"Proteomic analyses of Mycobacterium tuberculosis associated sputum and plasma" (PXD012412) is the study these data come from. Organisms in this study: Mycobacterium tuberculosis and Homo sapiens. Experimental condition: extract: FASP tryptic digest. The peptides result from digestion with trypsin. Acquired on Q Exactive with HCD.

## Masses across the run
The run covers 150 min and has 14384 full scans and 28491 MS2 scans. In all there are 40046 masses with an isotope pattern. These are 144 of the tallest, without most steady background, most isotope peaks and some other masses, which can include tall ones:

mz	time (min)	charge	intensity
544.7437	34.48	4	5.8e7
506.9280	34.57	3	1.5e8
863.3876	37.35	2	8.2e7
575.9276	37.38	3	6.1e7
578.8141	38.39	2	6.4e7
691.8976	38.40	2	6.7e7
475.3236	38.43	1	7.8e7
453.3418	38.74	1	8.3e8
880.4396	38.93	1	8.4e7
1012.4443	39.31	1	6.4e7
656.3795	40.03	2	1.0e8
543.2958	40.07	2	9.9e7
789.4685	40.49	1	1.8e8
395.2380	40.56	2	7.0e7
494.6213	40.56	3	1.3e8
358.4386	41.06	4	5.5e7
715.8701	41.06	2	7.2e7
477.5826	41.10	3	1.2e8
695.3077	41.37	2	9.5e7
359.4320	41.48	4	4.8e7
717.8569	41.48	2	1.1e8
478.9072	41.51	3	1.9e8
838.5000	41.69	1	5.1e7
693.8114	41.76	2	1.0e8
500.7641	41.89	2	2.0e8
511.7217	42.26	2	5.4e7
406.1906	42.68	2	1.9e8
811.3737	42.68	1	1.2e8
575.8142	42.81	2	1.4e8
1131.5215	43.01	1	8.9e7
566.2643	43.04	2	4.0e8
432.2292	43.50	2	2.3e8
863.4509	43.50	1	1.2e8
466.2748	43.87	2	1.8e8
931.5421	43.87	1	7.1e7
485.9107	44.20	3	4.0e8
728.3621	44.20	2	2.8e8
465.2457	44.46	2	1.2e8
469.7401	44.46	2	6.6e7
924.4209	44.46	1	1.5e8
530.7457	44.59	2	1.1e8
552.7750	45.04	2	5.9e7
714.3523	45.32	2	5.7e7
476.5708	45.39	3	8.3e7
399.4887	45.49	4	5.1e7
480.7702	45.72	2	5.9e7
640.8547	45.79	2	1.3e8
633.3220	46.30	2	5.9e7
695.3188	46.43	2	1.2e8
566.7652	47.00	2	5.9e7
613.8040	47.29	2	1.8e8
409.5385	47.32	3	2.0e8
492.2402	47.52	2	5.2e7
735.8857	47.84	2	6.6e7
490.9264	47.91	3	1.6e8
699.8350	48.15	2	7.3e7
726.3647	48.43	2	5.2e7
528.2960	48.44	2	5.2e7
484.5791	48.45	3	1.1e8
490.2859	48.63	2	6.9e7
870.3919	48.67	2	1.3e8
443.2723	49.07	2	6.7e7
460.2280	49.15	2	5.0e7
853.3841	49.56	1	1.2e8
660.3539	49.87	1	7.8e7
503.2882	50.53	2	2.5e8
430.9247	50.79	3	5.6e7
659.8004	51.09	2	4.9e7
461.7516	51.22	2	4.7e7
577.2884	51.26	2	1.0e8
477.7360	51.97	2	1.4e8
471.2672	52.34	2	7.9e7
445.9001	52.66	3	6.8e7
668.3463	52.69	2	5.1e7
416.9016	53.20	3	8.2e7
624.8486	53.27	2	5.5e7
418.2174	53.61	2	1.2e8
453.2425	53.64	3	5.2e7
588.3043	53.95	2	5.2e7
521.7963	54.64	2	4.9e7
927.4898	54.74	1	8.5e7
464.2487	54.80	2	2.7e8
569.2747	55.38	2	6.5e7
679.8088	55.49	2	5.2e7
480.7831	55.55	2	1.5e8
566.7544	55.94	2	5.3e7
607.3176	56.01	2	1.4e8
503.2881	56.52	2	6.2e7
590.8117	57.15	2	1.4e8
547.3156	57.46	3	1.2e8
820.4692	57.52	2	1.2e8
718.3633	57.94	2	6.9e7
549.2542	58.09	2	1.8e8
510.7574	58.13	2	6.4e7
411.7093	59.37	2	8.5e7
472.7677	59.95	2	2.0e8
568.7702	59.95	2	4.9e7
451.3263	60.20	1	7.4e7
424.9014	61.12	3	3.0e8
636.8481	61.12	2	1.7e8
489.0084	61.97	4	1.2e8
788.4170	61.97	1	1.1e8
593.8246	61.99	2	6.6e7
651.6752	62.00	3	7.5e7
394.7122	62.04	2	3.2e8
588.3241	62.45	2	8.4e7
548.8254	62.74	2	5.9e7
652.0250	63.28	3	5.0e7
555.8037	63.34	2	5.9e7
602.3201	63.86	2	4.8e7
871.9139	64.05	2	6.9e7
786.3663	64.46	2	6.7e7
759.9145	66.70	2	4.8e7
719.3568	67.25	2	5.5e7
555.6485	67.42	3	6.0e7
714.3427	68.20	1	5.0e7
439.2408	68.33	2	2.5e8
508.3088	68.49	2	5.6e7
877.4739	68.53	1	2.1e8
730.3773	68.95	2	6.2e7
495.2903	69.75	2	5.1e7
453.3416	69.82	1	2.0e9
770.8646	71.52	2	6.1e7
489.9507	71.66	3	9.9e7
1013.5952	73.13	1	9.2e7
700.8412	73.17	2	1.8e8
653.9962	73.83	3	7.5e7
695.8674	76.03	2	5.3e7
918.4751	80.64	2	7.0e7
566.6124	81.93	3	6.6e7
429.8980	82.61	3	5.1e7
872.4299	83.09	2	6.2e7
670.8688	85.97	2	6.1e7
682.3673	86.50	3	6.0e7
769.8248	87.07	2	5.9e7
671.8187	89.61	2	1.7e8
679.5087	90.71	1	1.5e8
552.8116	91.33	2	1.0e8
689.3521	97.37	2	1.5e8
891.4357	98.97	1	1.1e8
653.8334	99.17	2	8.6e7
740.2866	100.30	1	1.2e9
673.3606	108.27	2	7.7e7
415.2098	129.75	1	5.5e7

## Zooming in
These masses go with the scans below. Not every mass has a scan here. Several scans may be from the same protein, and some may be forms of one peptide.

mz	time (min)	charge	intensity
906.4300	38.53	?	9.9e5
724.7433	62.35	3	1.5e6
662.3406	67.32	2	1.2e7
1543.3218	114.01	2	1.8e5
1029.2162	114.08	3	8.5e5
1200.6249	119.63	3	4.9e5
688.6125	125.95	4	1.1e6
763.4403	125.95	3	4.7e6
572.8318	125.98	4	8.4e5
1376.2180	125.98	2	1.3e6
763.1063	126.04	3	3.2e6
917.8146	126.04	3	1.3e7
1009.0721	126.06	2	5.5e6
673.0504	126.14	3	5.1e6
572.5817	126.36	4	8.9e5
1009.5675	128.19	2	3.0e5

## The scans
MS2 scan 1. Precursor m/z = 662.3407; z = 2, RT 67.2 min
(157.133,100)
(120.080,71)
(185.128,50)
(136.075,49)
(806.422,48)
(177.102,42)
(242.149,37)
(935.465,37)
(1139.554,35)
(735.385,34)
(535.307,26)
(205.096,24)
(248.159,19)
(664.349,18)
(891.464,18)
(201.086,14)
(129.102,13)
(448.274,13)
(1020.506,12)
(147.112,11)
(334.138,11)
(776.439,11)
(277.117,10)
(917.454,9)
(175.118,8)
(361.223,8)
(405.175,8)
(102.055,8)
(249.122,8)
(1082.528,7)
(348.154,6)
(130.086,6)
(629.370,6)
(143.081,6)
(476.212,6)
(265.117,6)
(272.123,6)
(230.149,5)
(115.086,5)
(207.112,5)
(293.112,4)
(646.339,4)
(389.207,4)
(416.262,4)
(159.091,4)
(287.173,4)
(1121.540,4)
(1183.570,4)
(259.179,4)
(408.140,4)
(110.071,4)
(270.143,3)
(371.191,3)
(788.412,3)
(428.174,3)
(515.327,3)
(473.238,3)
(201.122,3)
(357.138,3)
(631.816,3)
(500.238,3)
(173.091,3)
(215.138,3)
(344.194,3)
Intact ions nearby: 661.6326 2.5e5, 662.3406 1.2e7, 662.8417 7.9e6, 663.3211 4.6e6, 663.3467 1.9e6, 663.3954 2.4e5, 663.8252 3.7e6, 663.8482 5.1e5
Putative peptide: ALGFEAAESSLTK
Certainty: almost certain, 99%
Not ruled out: none found
From: BPI fold-containing family B member 1 (BPIFB1, Q8TDL5)
Ion assignments: imm. E 102.055 | imm. F 120.080 | y1-18 129.102 | y1-17 130.086 | y1 147.112 | a2 157.133 | int. EA-28 173.091 | int. GF-28 177.102 | b2 185.128 | int. EA 201.086 | int. SL 201.122 | int. GF 205.096 | int. LT 215.138 | y2-18 230.149 | b3 242.149 | y2 248.159 | int. FE-28 249.122 | int. EAA 272.123 | int. FE 277.117 | int. GFE 334.138 | int. FEA 348.154 | int. GFEA 405.175 | y4 448.274 | y5 535.307 | y6-18 646.339 | y6 664.349 | y7 735.385 | y8-18 788.412 | y8 806.422 | y9-18 917.454 | y9 935.465 | y10 1082.528 | y11-18 1121.540 | y11 1139.554
Apparently also in the isolation window: AAYEDFNVQLR, 2+, precursor 663.32. Ions: b2 143.081 | y1 175.118 | y3 416.262 | y4 515.327 | y5 629.370 | y6 776.439 | y7 891.464 | y8 1020.506 | y9 1183.570

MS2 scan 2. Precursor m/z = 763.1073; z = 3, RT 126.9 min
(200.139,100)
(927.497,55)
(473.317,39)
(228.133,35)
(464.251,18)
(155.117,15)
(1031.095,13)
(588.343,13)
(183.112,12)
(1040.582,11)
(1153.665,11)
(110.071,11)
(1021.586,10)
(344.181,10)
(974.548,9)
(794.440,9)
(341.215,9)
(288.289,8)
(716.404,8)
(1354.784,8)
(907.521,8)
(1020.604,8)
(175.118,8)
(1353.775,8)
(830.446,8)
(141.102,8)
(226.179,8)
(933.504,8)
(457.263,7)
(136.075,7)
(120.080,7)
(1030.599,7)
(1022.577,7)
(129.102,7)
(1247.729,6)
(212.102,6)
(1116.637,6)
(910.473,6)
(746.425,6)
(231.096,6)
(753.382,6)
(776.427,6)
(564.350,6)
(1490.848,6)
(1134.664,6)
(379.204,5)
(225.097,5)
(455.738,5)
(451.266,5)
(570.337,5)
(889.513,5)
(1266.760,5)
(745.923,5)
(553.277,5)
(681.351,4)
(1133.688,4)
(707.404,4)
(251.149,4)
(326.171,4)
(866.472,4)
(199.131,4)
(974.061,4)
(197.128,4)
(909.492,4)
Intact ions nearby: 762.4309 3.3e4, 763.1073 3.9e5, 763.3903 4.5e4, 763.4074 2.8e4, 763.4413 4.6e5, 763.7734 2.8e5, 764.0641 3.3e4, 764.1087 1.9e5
Putative peptide: NIITEIIHSILLPNQN[Deamidated]GKLR
Certainty: almost certain, 98%
Not ruled out: none found
From: BPI fold-containing family B member 1 (BPIFB1, Q8TDL5)
Ion assignments: imm. H 110.071 | y1 175.118 | a2 200.139 | int. PN 212.102 | int. HS 225.097 | b2 228.133 | int. TE 231.096 | int. IH 251.149 | int. ITE-18 326.171 | b3 341.215 | int. ITE 344.181 | int. IIHS 451.266 | y8-17^2 455.738 | int. IITE 457.263 | y8^2 464.251 | y4 473.317 | y5 588.343 | y6 716.404 | y13^2 745.923 | y13^2 isotope 746.425 | y7 830.446 | y8-17 910.473 | y8 927.497 | y17^2 974.061 | y18^2 1030.599 | y18^2 isotope 1031.095 | y9 1040.582 | b10-18 1116.637 | b10 1134.664 | y10 1153.665 | b11 1247.729 | y11 1266.760 | y12 1353.775 | y12 isotope 1354.784 | y13 1490.848

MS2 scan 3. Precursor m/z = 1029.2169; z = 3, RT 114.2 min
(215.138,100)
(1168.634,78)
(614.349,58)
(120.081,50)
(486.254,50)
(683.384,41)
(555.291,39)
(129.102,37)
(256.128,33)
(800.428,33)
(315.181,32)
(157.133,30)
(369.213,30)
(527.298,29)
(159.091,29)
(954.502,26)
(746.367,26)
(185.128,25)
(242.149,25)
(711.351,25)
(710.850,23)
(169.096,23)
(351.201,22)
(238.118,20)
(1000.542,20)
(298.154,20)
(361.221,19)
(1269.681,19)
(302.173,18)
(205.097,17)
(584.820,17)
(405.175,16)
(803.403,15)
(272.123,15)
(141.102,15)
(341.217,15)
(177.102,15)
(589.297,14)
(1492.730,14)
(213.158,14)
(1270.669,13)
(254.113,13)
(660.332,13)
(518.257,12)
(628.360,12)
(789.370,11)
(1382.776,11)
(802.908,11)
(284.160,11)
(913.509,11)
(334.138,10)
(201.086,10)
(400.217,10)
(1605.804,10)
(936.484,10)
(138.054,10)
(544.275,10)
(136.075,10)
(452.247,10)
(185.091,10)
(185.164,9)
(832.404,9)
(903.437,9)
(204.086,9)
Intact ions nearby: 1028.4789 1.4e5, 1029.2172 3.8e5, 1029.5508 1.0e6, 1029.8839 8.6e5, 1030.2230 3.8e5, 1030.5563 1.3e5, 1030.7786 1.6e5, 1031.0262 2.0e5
Putative peptide: ALGFEAAESSLTKDALVLTPASLWKPSSPV
Certainty: almost certain, 99%
Not ruled out: none found
From: BPI fold-containing family B member 1 (BPIFB1, Q8TDL5)
Ion assignments: imm. F 120.081 | int. PA-28 141.102 | a2 157.133 | imm. W 159.091 | int. PA 169.096 | int. GF-28 177.102 | int. PS 185.091 | b2 185.128 | int. LV-28 185.164 | int. EA 201.086 | int. GF 205.097 | int. LV 213.158 | y2 215.138 | int. PAS-18 238.118 | b3 242.149 | int. EAA-18 254.113 | int. PAS 256.128 | int. EAA 272.123 | y3-18 284.160 | y3 302.173 | int. WK 315.181 | int. GFE 334.138 | int. PASL 369.213 | int. KPSS 400.217 | int. GFEA 405.175 | y5 486.254 | b5 518.257 | int. PASLW 555.291 | y11^2 584.820 | b6 589.297 | y6 614.349 | b7 660.332 | int. PASLWK 683.384 | b14^2 710.850 | b14^2 isotope 711.351 | b15^2 746.367 | b8 789.370 | y7 800.428 | b16^2 802.908 | b16^2 isotope 803.403 | y8 913.509 | y9 1000.542 | y11 1168.634 | y12 1269.681 | y13 1382.776

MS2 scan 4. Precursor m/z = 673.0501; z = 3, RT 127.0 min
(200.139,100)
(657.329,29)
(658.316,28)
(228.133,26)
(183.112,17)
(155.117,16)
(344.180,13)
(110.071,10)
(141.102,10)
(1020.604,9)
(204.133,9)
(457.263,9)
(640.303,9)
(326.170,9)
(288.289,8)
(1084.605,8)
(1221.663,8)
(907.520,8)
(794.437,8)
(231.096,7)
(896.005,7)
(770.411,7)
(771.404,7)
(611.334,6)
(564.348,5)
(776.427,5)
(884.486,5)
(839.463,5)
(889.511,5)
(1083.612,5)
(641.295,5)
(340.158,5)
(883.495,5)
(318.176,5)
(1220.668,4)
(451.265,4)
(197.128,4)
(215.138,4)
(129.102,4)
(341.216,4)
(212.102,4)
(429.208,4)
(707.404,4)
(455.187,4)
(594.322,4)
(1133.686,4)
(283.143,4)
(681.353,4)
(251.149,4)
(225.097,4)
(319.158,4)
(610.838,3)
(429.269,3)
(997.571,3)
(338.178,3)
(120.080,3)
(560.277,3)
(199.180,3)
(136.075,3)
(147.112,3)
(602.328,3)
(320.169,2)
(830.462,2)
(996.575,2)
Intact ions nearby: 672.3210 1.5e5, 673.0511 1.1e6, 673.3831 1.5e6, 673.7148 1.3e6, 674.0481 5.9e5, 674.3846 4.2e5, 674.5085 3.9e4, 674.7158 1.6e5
Relative to scan 2, the neutral mass is about 270.17 Da lighter. Shared peaks include that scan's b2 and b3. Moved by the same mass: scan 2's y5 to 318.176 (y3 here), y7 to 560.277 (y5 here), y8 to 657.329 (y6 here), y9 to 770.411 (y7 here), y10 to 883.495 (y8 here).
Putative peptide: NIITEIIHSILLPNQNGK
Certainty: almost certain, 99%
Not ruled out: none found
From: BPI fold-containing family B member 1 (BPIFB1, Q8TDL5)
Ion assignments: imm. H 110.071 | y1-18 129.102 | y1 147.112 | int. IT-18 197.128 | a2 200.139 | y2 204.133 | int. PN 212.102 | int. IT 215.138 | int. HS 225.097 | b2 228.133 | int. TE 231.096 | int. IH 251.149 | y3 318.176 | int. IHS-18 320.169 | int. ITE-18 326.170 | int. IHS 338.178 | int. PNQ 340.158 | b3 341.216 | int. ITE 344.180 | y4-17 429.208 | int. IIHS 451.265 | int. IITE 457.263 | y5 560.277 | y11-17^2 602.328 | y11^2 610.838 | y6-17 640.303 | y6 657.329 | y7 770.411 | y8 883.495 | y9 996.575 | y10 1083.612 | y11 1220.668

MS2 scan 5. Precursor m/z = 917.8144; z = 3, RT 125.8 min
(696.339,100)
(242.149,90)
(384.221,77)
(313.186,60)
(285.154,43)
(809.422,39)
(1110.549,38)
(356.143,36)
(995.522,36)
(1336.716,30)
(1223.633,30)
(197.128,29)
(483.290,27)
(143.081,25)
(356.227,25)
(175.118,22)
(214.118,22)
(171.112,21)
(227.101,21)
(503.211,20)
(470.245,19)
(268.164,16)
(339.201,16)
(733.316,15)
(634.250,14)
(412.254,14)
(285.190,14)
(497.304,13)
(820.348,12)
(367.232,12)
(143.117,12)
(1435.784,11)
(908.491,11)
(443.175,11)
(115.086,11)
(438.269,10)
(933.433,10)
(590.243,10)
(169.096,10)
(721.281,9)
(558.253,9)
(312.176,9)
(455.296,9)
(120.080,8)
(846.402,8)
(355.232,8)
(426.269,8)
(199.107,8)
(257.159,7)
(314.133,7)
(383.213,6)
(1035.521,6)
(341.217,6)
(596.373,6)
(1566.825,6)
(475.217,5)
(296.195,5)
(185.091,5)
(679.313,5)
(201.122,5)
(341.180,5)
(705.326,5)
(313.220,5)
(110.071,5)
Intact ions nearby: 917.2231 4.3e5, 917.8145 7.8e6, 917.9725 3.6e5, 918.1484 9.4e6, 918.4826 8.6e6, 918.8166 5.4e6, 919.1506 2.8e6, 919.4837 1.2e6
Putative peptide: AAVAAVLSPEEFMVLLDSVLPESAHR
Certainty: almost certain, 99%
Not ruled out: none found
From: BPI fold-containing family B member 1 (BPIFB1, Q8TDL5)
Ion assignments: imm. H 110.071 | a2 115.086 | imm. F 120.080 | b2 143.081 | int. AV-28 143.117 | int. AV 171.112 | y1 175.118 | int. SP 185.091 | int. PE-28 199.107 | int. LS 201.122 | int. PE 227.101 | b3 242.149 | a4 285.190 | y2 312.176 | b4 313.186 | int. SPE 314.133 | int. VAAV 341.217 | int. AAVL 355.232 | int. PEE 356.143 | a5 356.227 | y3 383.213 | b5 384.221 | int. SPEE 443.175 | a6 455.296 | y4 470.245 | b6 483.290 | int. PEEF 503.211 | b7 596.373 | int. PEEFM 634.250 | y6-17 679.313 | y6 696.339 | int. PEEFMV 733.316 | y7 809.422 | y8 908.491 | y9 995.522 | y10 1110.549 | y11 1223.633 | y12 1336.716 | y13 1435.784 | y14 1566.825

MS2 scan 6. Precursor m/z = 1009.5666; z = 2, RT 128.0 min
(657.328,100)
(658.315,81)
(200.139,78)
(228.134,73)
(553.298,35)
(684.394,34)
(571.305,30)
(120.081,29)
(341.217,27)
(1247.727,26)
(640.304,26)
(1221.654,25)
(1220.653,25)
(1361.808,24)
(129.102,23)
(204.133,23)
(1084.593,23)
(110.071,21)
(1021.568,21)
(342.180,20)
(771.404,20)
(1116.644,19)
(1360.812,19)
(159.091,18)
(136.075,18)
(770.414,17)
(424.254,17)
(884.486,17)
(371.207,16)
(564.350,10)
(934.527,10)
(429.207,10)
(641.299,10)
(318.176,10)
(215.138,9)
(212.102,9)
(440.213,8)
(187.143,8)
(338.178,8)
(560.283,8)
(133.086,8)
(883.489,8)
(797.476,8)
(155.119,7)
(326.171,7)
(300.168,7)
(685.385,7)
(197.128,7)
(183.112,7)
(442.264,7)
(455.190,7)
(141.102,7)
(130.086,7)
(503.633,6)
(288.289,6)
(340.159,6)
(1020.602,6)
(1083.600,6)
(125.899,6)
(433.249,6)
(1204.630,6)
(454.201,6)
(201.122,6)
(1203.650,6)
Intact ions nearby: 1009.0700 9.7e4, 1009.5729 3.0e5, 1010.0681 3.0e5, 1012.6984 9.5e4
Relative to scan 4, the neutral mass is about 0.99 Da heavier. Shared peaks include scan 4's b2, b3, y2 and y3. Shifted by that mass: scan 4's y6 to 658.315, y7 to 771.404, y8 to 884.486, y10 to 1084.593, y11 to 1221.654.
Putative peptide: NIITEIIHSILLPN[Deamidated]QNGK
Certainty: about even, 60%
Not ruled out: NIITEIIHSILLPNQ[Deamidated]NGK (less likely, 15%); NIITEIIHSILLPNQN[Deamidated]GK (less likely, 5%)
From: BPI fold-containing family B member 1 (BPIFB1, Q8TDL5), if the peptide is right
Ion assignments (top candidate): imm. H 110.071 | y1-18 129.102 | y1-17 130.086 | int. SI-18 183.112 | int. IT-28 187.143 | int. IT-18 197.128 | a2 200.139 | int. SI 201.122 | y2 204.133 | int. IT 215.138 | b2 228.134 | y3-18 300.168 | y3 318.176 | int. LPN[Deamidated] 326.171 | int. IHS 338.178 | b3 341.217 | b4-18 424.254 | y4-17 429.207 | b4 442.264 | int. PN[Deamidated]QN 455.190 | b5-18 553.298 | b5 571.305 | y6 658.315 | b6 684.394 | y7 771.404 | b7 797.476 | y8 884.486 | b8 934.527 | b9 1021.568 | y10 1084.593 | b10-18 1116.644 | y11-18 1203.650 | y11-17 1204.630 | y11 1221.654 | b11 1247.727 | b12 1360.812 | b12 isotope 1361.808

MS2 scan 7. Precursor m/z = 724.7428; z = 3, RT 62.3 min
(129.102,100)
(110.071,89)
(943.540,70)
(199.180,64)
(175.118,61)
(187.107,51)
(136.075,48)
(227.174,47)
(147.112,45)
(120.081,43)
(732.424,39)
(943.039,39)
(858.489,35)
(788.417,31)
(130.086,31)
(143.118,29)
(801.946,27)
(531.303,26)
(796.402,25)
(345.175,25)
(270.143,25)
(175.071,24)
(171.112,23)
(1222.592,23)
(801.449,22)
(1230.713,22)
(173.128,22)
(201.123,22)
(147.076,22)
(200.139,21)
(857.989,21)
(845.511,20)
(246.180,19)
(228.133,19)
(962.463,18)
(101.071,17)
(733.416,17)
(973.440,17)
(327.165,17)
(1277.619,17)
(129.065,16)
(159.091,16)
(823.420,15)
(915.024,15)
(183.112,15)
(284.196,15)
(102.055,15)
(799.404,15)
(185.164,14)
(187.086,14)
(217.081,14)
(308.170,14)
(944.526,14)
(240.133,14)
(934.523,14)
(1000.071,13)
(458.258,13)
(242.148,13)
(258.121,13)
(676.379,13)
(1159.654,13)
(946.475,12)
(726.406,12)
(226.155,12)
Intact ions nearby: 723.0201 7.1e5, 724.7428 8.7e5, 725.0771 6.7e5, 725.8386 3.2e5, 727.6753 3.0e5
Putative peptide: SSIGLINEKAADKLGSTQIVK
Certainty: almost certain, 99%
Not ruled out: none found
From: BPI fold-containing family B member 1 (BPIFB1, Q8TDL5)
Ion assignments: imm. Q 101.071 | imm. E 102.055 | y1-18 129.102 | y1-17 130.086 | a2 147.076 | y1 147.112 | b2 175.071 | y2 246.180 | b3-18 270.143 | int. IGL 284.196 | b4-18 327.165 | b4 345.175 | b5 458.258 | y7 732.424 | y15^2 801.449 | y15^2 isotope 801.946 | y8 845.511 | y16^2 857.989 | y16^2 isotope 858.489 | y18-17^2 934.523 | y18^2 943.039 | y18^2 isotope 943.540 | y11 1159.654 | y12 1230.713

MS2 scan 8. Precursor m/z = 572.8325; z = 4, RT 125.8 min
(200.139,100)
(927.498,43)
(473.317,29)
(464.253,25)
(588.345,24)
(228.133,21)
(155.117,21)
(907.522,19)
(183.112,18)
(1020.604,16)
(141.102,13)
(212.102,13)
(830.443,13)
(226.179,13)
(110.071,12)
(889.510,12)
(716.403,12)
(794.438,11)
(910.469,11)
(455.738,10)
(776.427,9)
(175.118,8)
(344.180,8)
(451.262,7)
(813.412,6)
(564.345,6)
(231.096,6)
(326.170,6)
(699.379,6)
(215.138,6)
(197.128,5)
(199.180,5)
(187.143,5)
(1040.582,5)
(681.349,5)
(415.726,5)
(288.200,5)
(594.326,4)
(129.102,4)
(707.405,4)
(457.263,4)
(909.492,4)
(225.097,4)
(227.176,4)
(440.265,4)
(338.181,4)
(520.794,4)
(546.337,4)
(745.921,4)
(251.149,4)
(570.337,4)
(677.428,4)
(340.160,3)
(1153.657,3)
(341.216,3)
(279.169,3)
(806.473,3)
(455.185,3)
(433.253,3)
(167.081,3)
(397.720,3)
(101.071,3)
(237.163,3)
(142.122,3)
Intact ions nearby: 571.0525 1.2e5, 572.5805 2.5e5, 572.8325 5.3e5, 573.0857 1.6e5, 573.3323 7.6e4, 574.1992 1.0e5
Putative peptide: unassigned

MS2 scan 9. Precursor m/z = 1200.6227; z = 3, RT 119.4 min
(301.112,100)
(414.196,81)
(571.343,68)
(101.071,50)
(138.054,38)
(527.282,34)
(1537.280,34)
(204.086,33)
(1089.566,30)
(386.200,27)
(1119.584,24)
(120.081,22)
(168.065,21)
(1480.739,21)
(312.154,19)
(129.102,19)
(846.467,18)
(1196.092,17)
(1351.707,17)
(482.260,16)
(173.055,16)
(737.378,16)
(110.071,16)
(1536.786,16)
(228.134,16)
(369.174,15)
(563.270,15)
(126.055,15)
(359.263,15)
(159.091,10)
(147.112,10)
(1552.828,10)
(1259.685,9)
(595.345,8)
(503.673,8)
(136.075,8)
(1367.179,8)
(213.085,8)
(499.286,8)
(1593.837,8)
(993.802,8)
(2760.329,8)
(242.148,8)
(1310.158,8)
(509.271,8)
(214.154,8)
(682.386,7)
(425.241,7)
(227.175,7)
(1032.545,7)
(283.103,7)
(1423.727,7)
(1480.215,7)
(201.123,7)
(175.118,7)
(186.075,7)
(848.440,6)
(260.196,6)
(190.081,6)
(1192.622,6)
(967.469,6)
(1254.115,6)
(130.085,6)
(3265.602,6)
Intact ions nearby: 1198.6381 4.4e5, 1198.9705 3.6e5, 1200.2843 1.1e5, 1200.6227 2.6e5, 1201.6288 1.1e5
Putative peptide: GDQLILNLNN[Deamidated]ISSDRIQLMNSGIGWFQPDVLK
Certainty: more likely than not, 80%
Not ruled out: GDQLILNLN[Deamidated]NISSDRIQLMNSGIGWFQPDVLK (less likely, 10%)
From: BPI fold-containing family B member 1 (BPIFB1, Q8TDL5)
Ion assignments (top candidate): imm. Q 101.071 | imm. F 120.081 | y1-18 129.102 | y1-17 130.085 | y1 147.112 | imm. W 159.091 | b2 173.055 | int. IS 201.123 | int. PD 213.085 | int. QL-28 214.154 | int. LI 227.175 | int. LN 228.134 | int. QL 242.148 | y2 260.196 | b3-18 283.103 | b3 301.112 | int. PDV 312.154 | y3 359.263 | a4 386.200 | b4 414.196 | int. PDVL 425.241 | a5 499.286 | b5-18 509.271 | b5 527.282 | y5 571.343 | b7-17 737.378 | y7 846.467 | y8 1032.545 | y9 1089.566 | b11-17 1192.622 | y21^2 1196.092 | y23^2 1310.158 | y24^2 1367.179 | y25^2 1423.727 | y26^2 1480.739 | y27^2 1537.280 | y28^2 1593.837

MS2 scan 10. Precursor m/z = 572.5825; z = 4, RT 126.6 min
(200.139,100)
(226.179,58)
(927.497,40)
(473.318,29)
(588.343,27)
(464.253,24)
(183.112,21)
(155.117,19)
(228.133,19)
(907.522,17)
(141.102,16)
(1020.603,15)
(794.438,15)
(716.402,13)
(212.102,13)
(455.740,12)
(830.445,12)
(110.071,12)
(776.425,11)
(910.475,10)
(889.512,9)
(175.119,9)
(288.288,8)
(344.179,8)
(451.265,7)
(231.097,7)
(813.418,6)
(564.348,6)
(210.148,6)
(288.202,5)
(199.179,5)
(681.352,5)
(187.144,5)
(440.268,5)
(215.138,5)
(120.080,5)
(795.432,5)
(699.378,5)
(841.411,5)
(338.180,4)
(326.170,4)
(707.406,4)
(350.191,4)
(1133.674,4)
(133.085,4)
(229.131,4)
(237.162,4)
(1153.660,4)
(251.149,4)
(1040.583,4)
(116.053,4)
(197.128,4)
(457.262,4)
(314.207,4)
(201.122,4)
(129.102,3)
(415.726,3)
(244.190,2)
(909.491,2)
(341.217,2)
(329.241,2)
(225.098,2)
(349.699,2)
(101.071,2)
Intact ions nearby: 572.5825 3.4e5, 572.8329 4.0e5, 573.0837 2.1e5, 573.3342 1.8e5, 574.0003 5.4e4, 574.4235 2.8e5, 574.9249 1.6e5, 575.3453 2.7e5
Same neutral mass as scan 2, in a different charge state and at about the same time. The peaks in common include scan 2's y4, y5, y6, y7, y8, y8^2, y9 and y10.
Putative peptide: NIITEIIHSILLPNQN[Deamidated]GKLR
Certainty: almost certain, 99%
Not ruled out: none found
From: BPI fold-containing family B member 1 (BPIFB1, Q8TDL5)
Ion assignments: imm. Q 101.071 | imm. H 110.071 | y1 175.119 | int. SI-18 183.112 | int. IT-28 187.144 | int. IT-18 197.128 | a2 200.139 | int. SI 201.122 | int. PN 212.102 | int. IT 215.138 | int. HS 225.098 | b2 228.133 | int. TE 231.097 | y4^2 237.162 | int. IH 251.149 | y2 288.202 | int. SIL 314.207 | int. ITE-18 326.170 | int. IHS 338.180 | b3 341.217 | int. ITE 344.179 | y6-17^2 350.191 | y7^2 415.726 | int. IIHS 451.265 | y8-17^2 455.740 | int. IITE 457.262 | y8^2 464.253 | y4 473.318 | y5 588.343 | y6-17 699.378 | y6 716.402 | y7-17 813.418 | y7 830.445 | y8-17 910.475 | y8 927.497 | y9 1040.583 | y10 1153.660

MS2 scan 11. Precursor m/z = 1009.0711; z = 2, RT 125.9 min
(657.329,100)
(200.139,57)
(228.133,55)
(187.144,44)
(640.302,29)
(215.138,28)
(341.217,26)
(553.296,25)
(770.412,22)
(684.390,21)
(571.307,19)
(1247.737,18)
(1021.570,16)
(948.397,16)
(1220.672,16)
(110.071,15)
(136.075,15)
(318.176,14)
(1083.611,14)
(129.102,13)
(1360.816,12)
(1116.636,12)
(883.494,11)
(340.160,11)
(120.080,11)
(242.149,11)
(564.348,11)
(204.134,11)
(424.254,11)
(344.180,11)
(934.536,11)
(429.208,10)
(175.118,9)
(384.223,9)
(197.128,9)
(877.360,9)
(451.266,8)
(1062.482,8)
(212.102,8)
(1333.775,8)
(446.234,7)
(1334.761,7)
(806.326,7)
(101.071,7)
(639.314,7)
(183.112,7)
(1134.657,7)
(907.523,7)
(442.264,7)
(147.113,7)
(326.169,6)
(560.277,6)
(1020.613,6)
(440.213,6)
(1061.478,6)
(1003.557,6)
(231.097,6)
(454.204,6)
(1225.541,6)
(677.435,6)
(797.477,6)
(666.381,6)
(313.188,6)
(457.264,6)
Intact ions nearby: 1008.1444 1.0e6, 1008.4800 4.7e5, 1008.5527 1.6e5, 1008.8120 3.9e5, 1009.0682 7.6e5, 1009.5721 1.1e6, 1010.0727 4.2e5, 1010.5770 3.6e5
The same neutral mass as scan 4, in a different charge state. Shared peaks include scan 4's y2, y3, y5, y6, y7, y8, y10 and y11.
Putative peptide: NIITEIIHSILLPNQNGK
Certainty: almost certain, 99%
Not ruled out: none found
From: BPI fold-containing family B member 1 (BPIFB1, Q8TDL5)
Ion assignments: imm. Q 101.071 | imm. H 110.071 | y1-18 129.102 | y1 147.113 | int. IT-28 187.144 | int. IT-18 197.128 | a2 200.139 | y2 204.134 | int. PN 212.102 | int. IT 215.138 | b2 228.133 | int. TE 231.097 | y3 318.176 | int. ITE-18 326.169 | int. PNQ 340.160 | b3 341.217 | int. ITE 344.180 | b4-18 424.254 | y4-17 429.208 | b4 442.264 | y4 446.234 | int. IIHS 451.266 | int. PNQN 454.204 | int. IITE 457.264 | b5-18 553.296 | y5 560.277 | b5 571.307 | y6-17 640.302 | y6 657.329 | b6-18 666.381 | b6 684.390 | y7 770.412 | b7 797.477 | y8 883.494 | b8 934.536 | b9-18 1003.557 | b9 1021.570 | y10 1083.611 | b10-18 1116.636 | b10 1134.657 | y11 1220.672 | b11 1247.737 | b12 1360.816

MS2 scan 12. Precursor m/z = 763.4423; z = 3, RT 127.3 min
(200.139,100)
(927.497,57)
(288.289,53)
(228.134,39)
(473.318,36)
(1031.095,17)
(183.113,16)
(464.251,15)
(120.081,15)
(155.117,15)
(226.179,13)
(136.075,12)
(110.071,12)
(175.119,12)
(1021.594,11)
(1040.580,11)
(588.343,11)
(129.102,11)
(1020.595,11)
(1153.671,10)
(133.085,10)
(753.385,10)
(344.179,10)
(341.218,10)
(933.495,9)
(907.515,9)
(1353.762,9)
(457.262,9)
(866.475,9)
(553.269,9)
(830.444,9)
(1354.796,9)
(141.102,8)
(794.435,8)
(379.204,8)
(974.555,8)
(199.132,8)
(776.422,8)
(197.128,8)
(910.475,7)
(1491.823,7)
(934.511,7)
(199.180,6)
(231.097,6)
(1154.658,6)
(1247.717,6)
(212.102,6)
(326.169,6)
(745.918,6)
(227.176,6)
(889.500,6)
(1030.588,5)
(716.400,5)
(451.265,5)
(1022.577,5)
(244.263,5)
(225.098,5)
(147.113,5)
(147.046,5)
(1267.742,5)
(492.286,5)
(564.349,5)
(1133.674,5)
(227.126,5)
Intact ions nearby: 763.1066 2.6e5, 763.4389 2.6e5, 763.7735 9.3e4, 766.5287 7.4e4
Putative peptide: no reliable match

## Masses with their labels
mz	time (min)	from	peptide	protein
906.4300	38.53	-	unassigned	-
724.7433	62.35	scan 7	SSIGLINEKAADKLGSTQIVK	BPIFB1
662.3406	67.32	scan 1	ALGFEAAESSLTK	BPIFB1
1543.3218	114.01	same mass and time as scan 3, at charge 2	ALGFEAAESSLTKDALVLTPASLWKPSSPV	BPIFB1
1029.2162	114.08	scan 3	ALGFEAAESSLTKDALVLTPASLWKPSSPV	BPIFB1
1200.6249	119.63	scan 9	GDQLILNLNN[Deamidated]ISSDRIQLMNSGIGWFQPDVLK (site uncertain)	BPIFB1
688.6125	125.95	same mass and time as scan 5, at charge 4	AAVAAVLSPEEFMVLLDSVLPESAHR	BPIFB1
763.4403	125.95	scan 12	unassigned	-
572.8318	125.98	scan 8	unassigned	-
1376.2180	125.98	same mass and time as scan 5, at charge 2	AAVAAVLSPEEFMVLLDSVLPESAHR	BPIFB1
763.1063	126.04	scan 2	NIITEIIHSILLPNQN[Deamidated]GKLR	BPIFB1
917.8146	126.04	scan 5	AAVAAVLSPEEFMVLLDSVLPESAHR	BPIFB1
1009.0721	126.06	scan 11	NIITEIIHSILLPNQNGK	BPIFB1
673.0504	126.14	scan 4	NIITEIIHSILLPNQNGK	BPIFB1
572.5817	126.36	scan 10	NIITEIIHSILLPNQN[Deamidated]GKLR	BPIFB1
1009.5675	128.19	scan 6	NIITEIIHSILLPN[Deamidated]QNGK (uncertain)	BPIFB1, if the peptide is right

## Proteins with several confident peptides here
- Scans 1, 2, 3, 4, 5, 7, 9, 10 and 11: 7 peptides of BPI fold-containing family B member 1 (BPIFB1, Q8TDL5). These scans cover residues 291-316, 319-339, 392-443 and 453-482 of its 484 residues. Scan 6 may belong here too.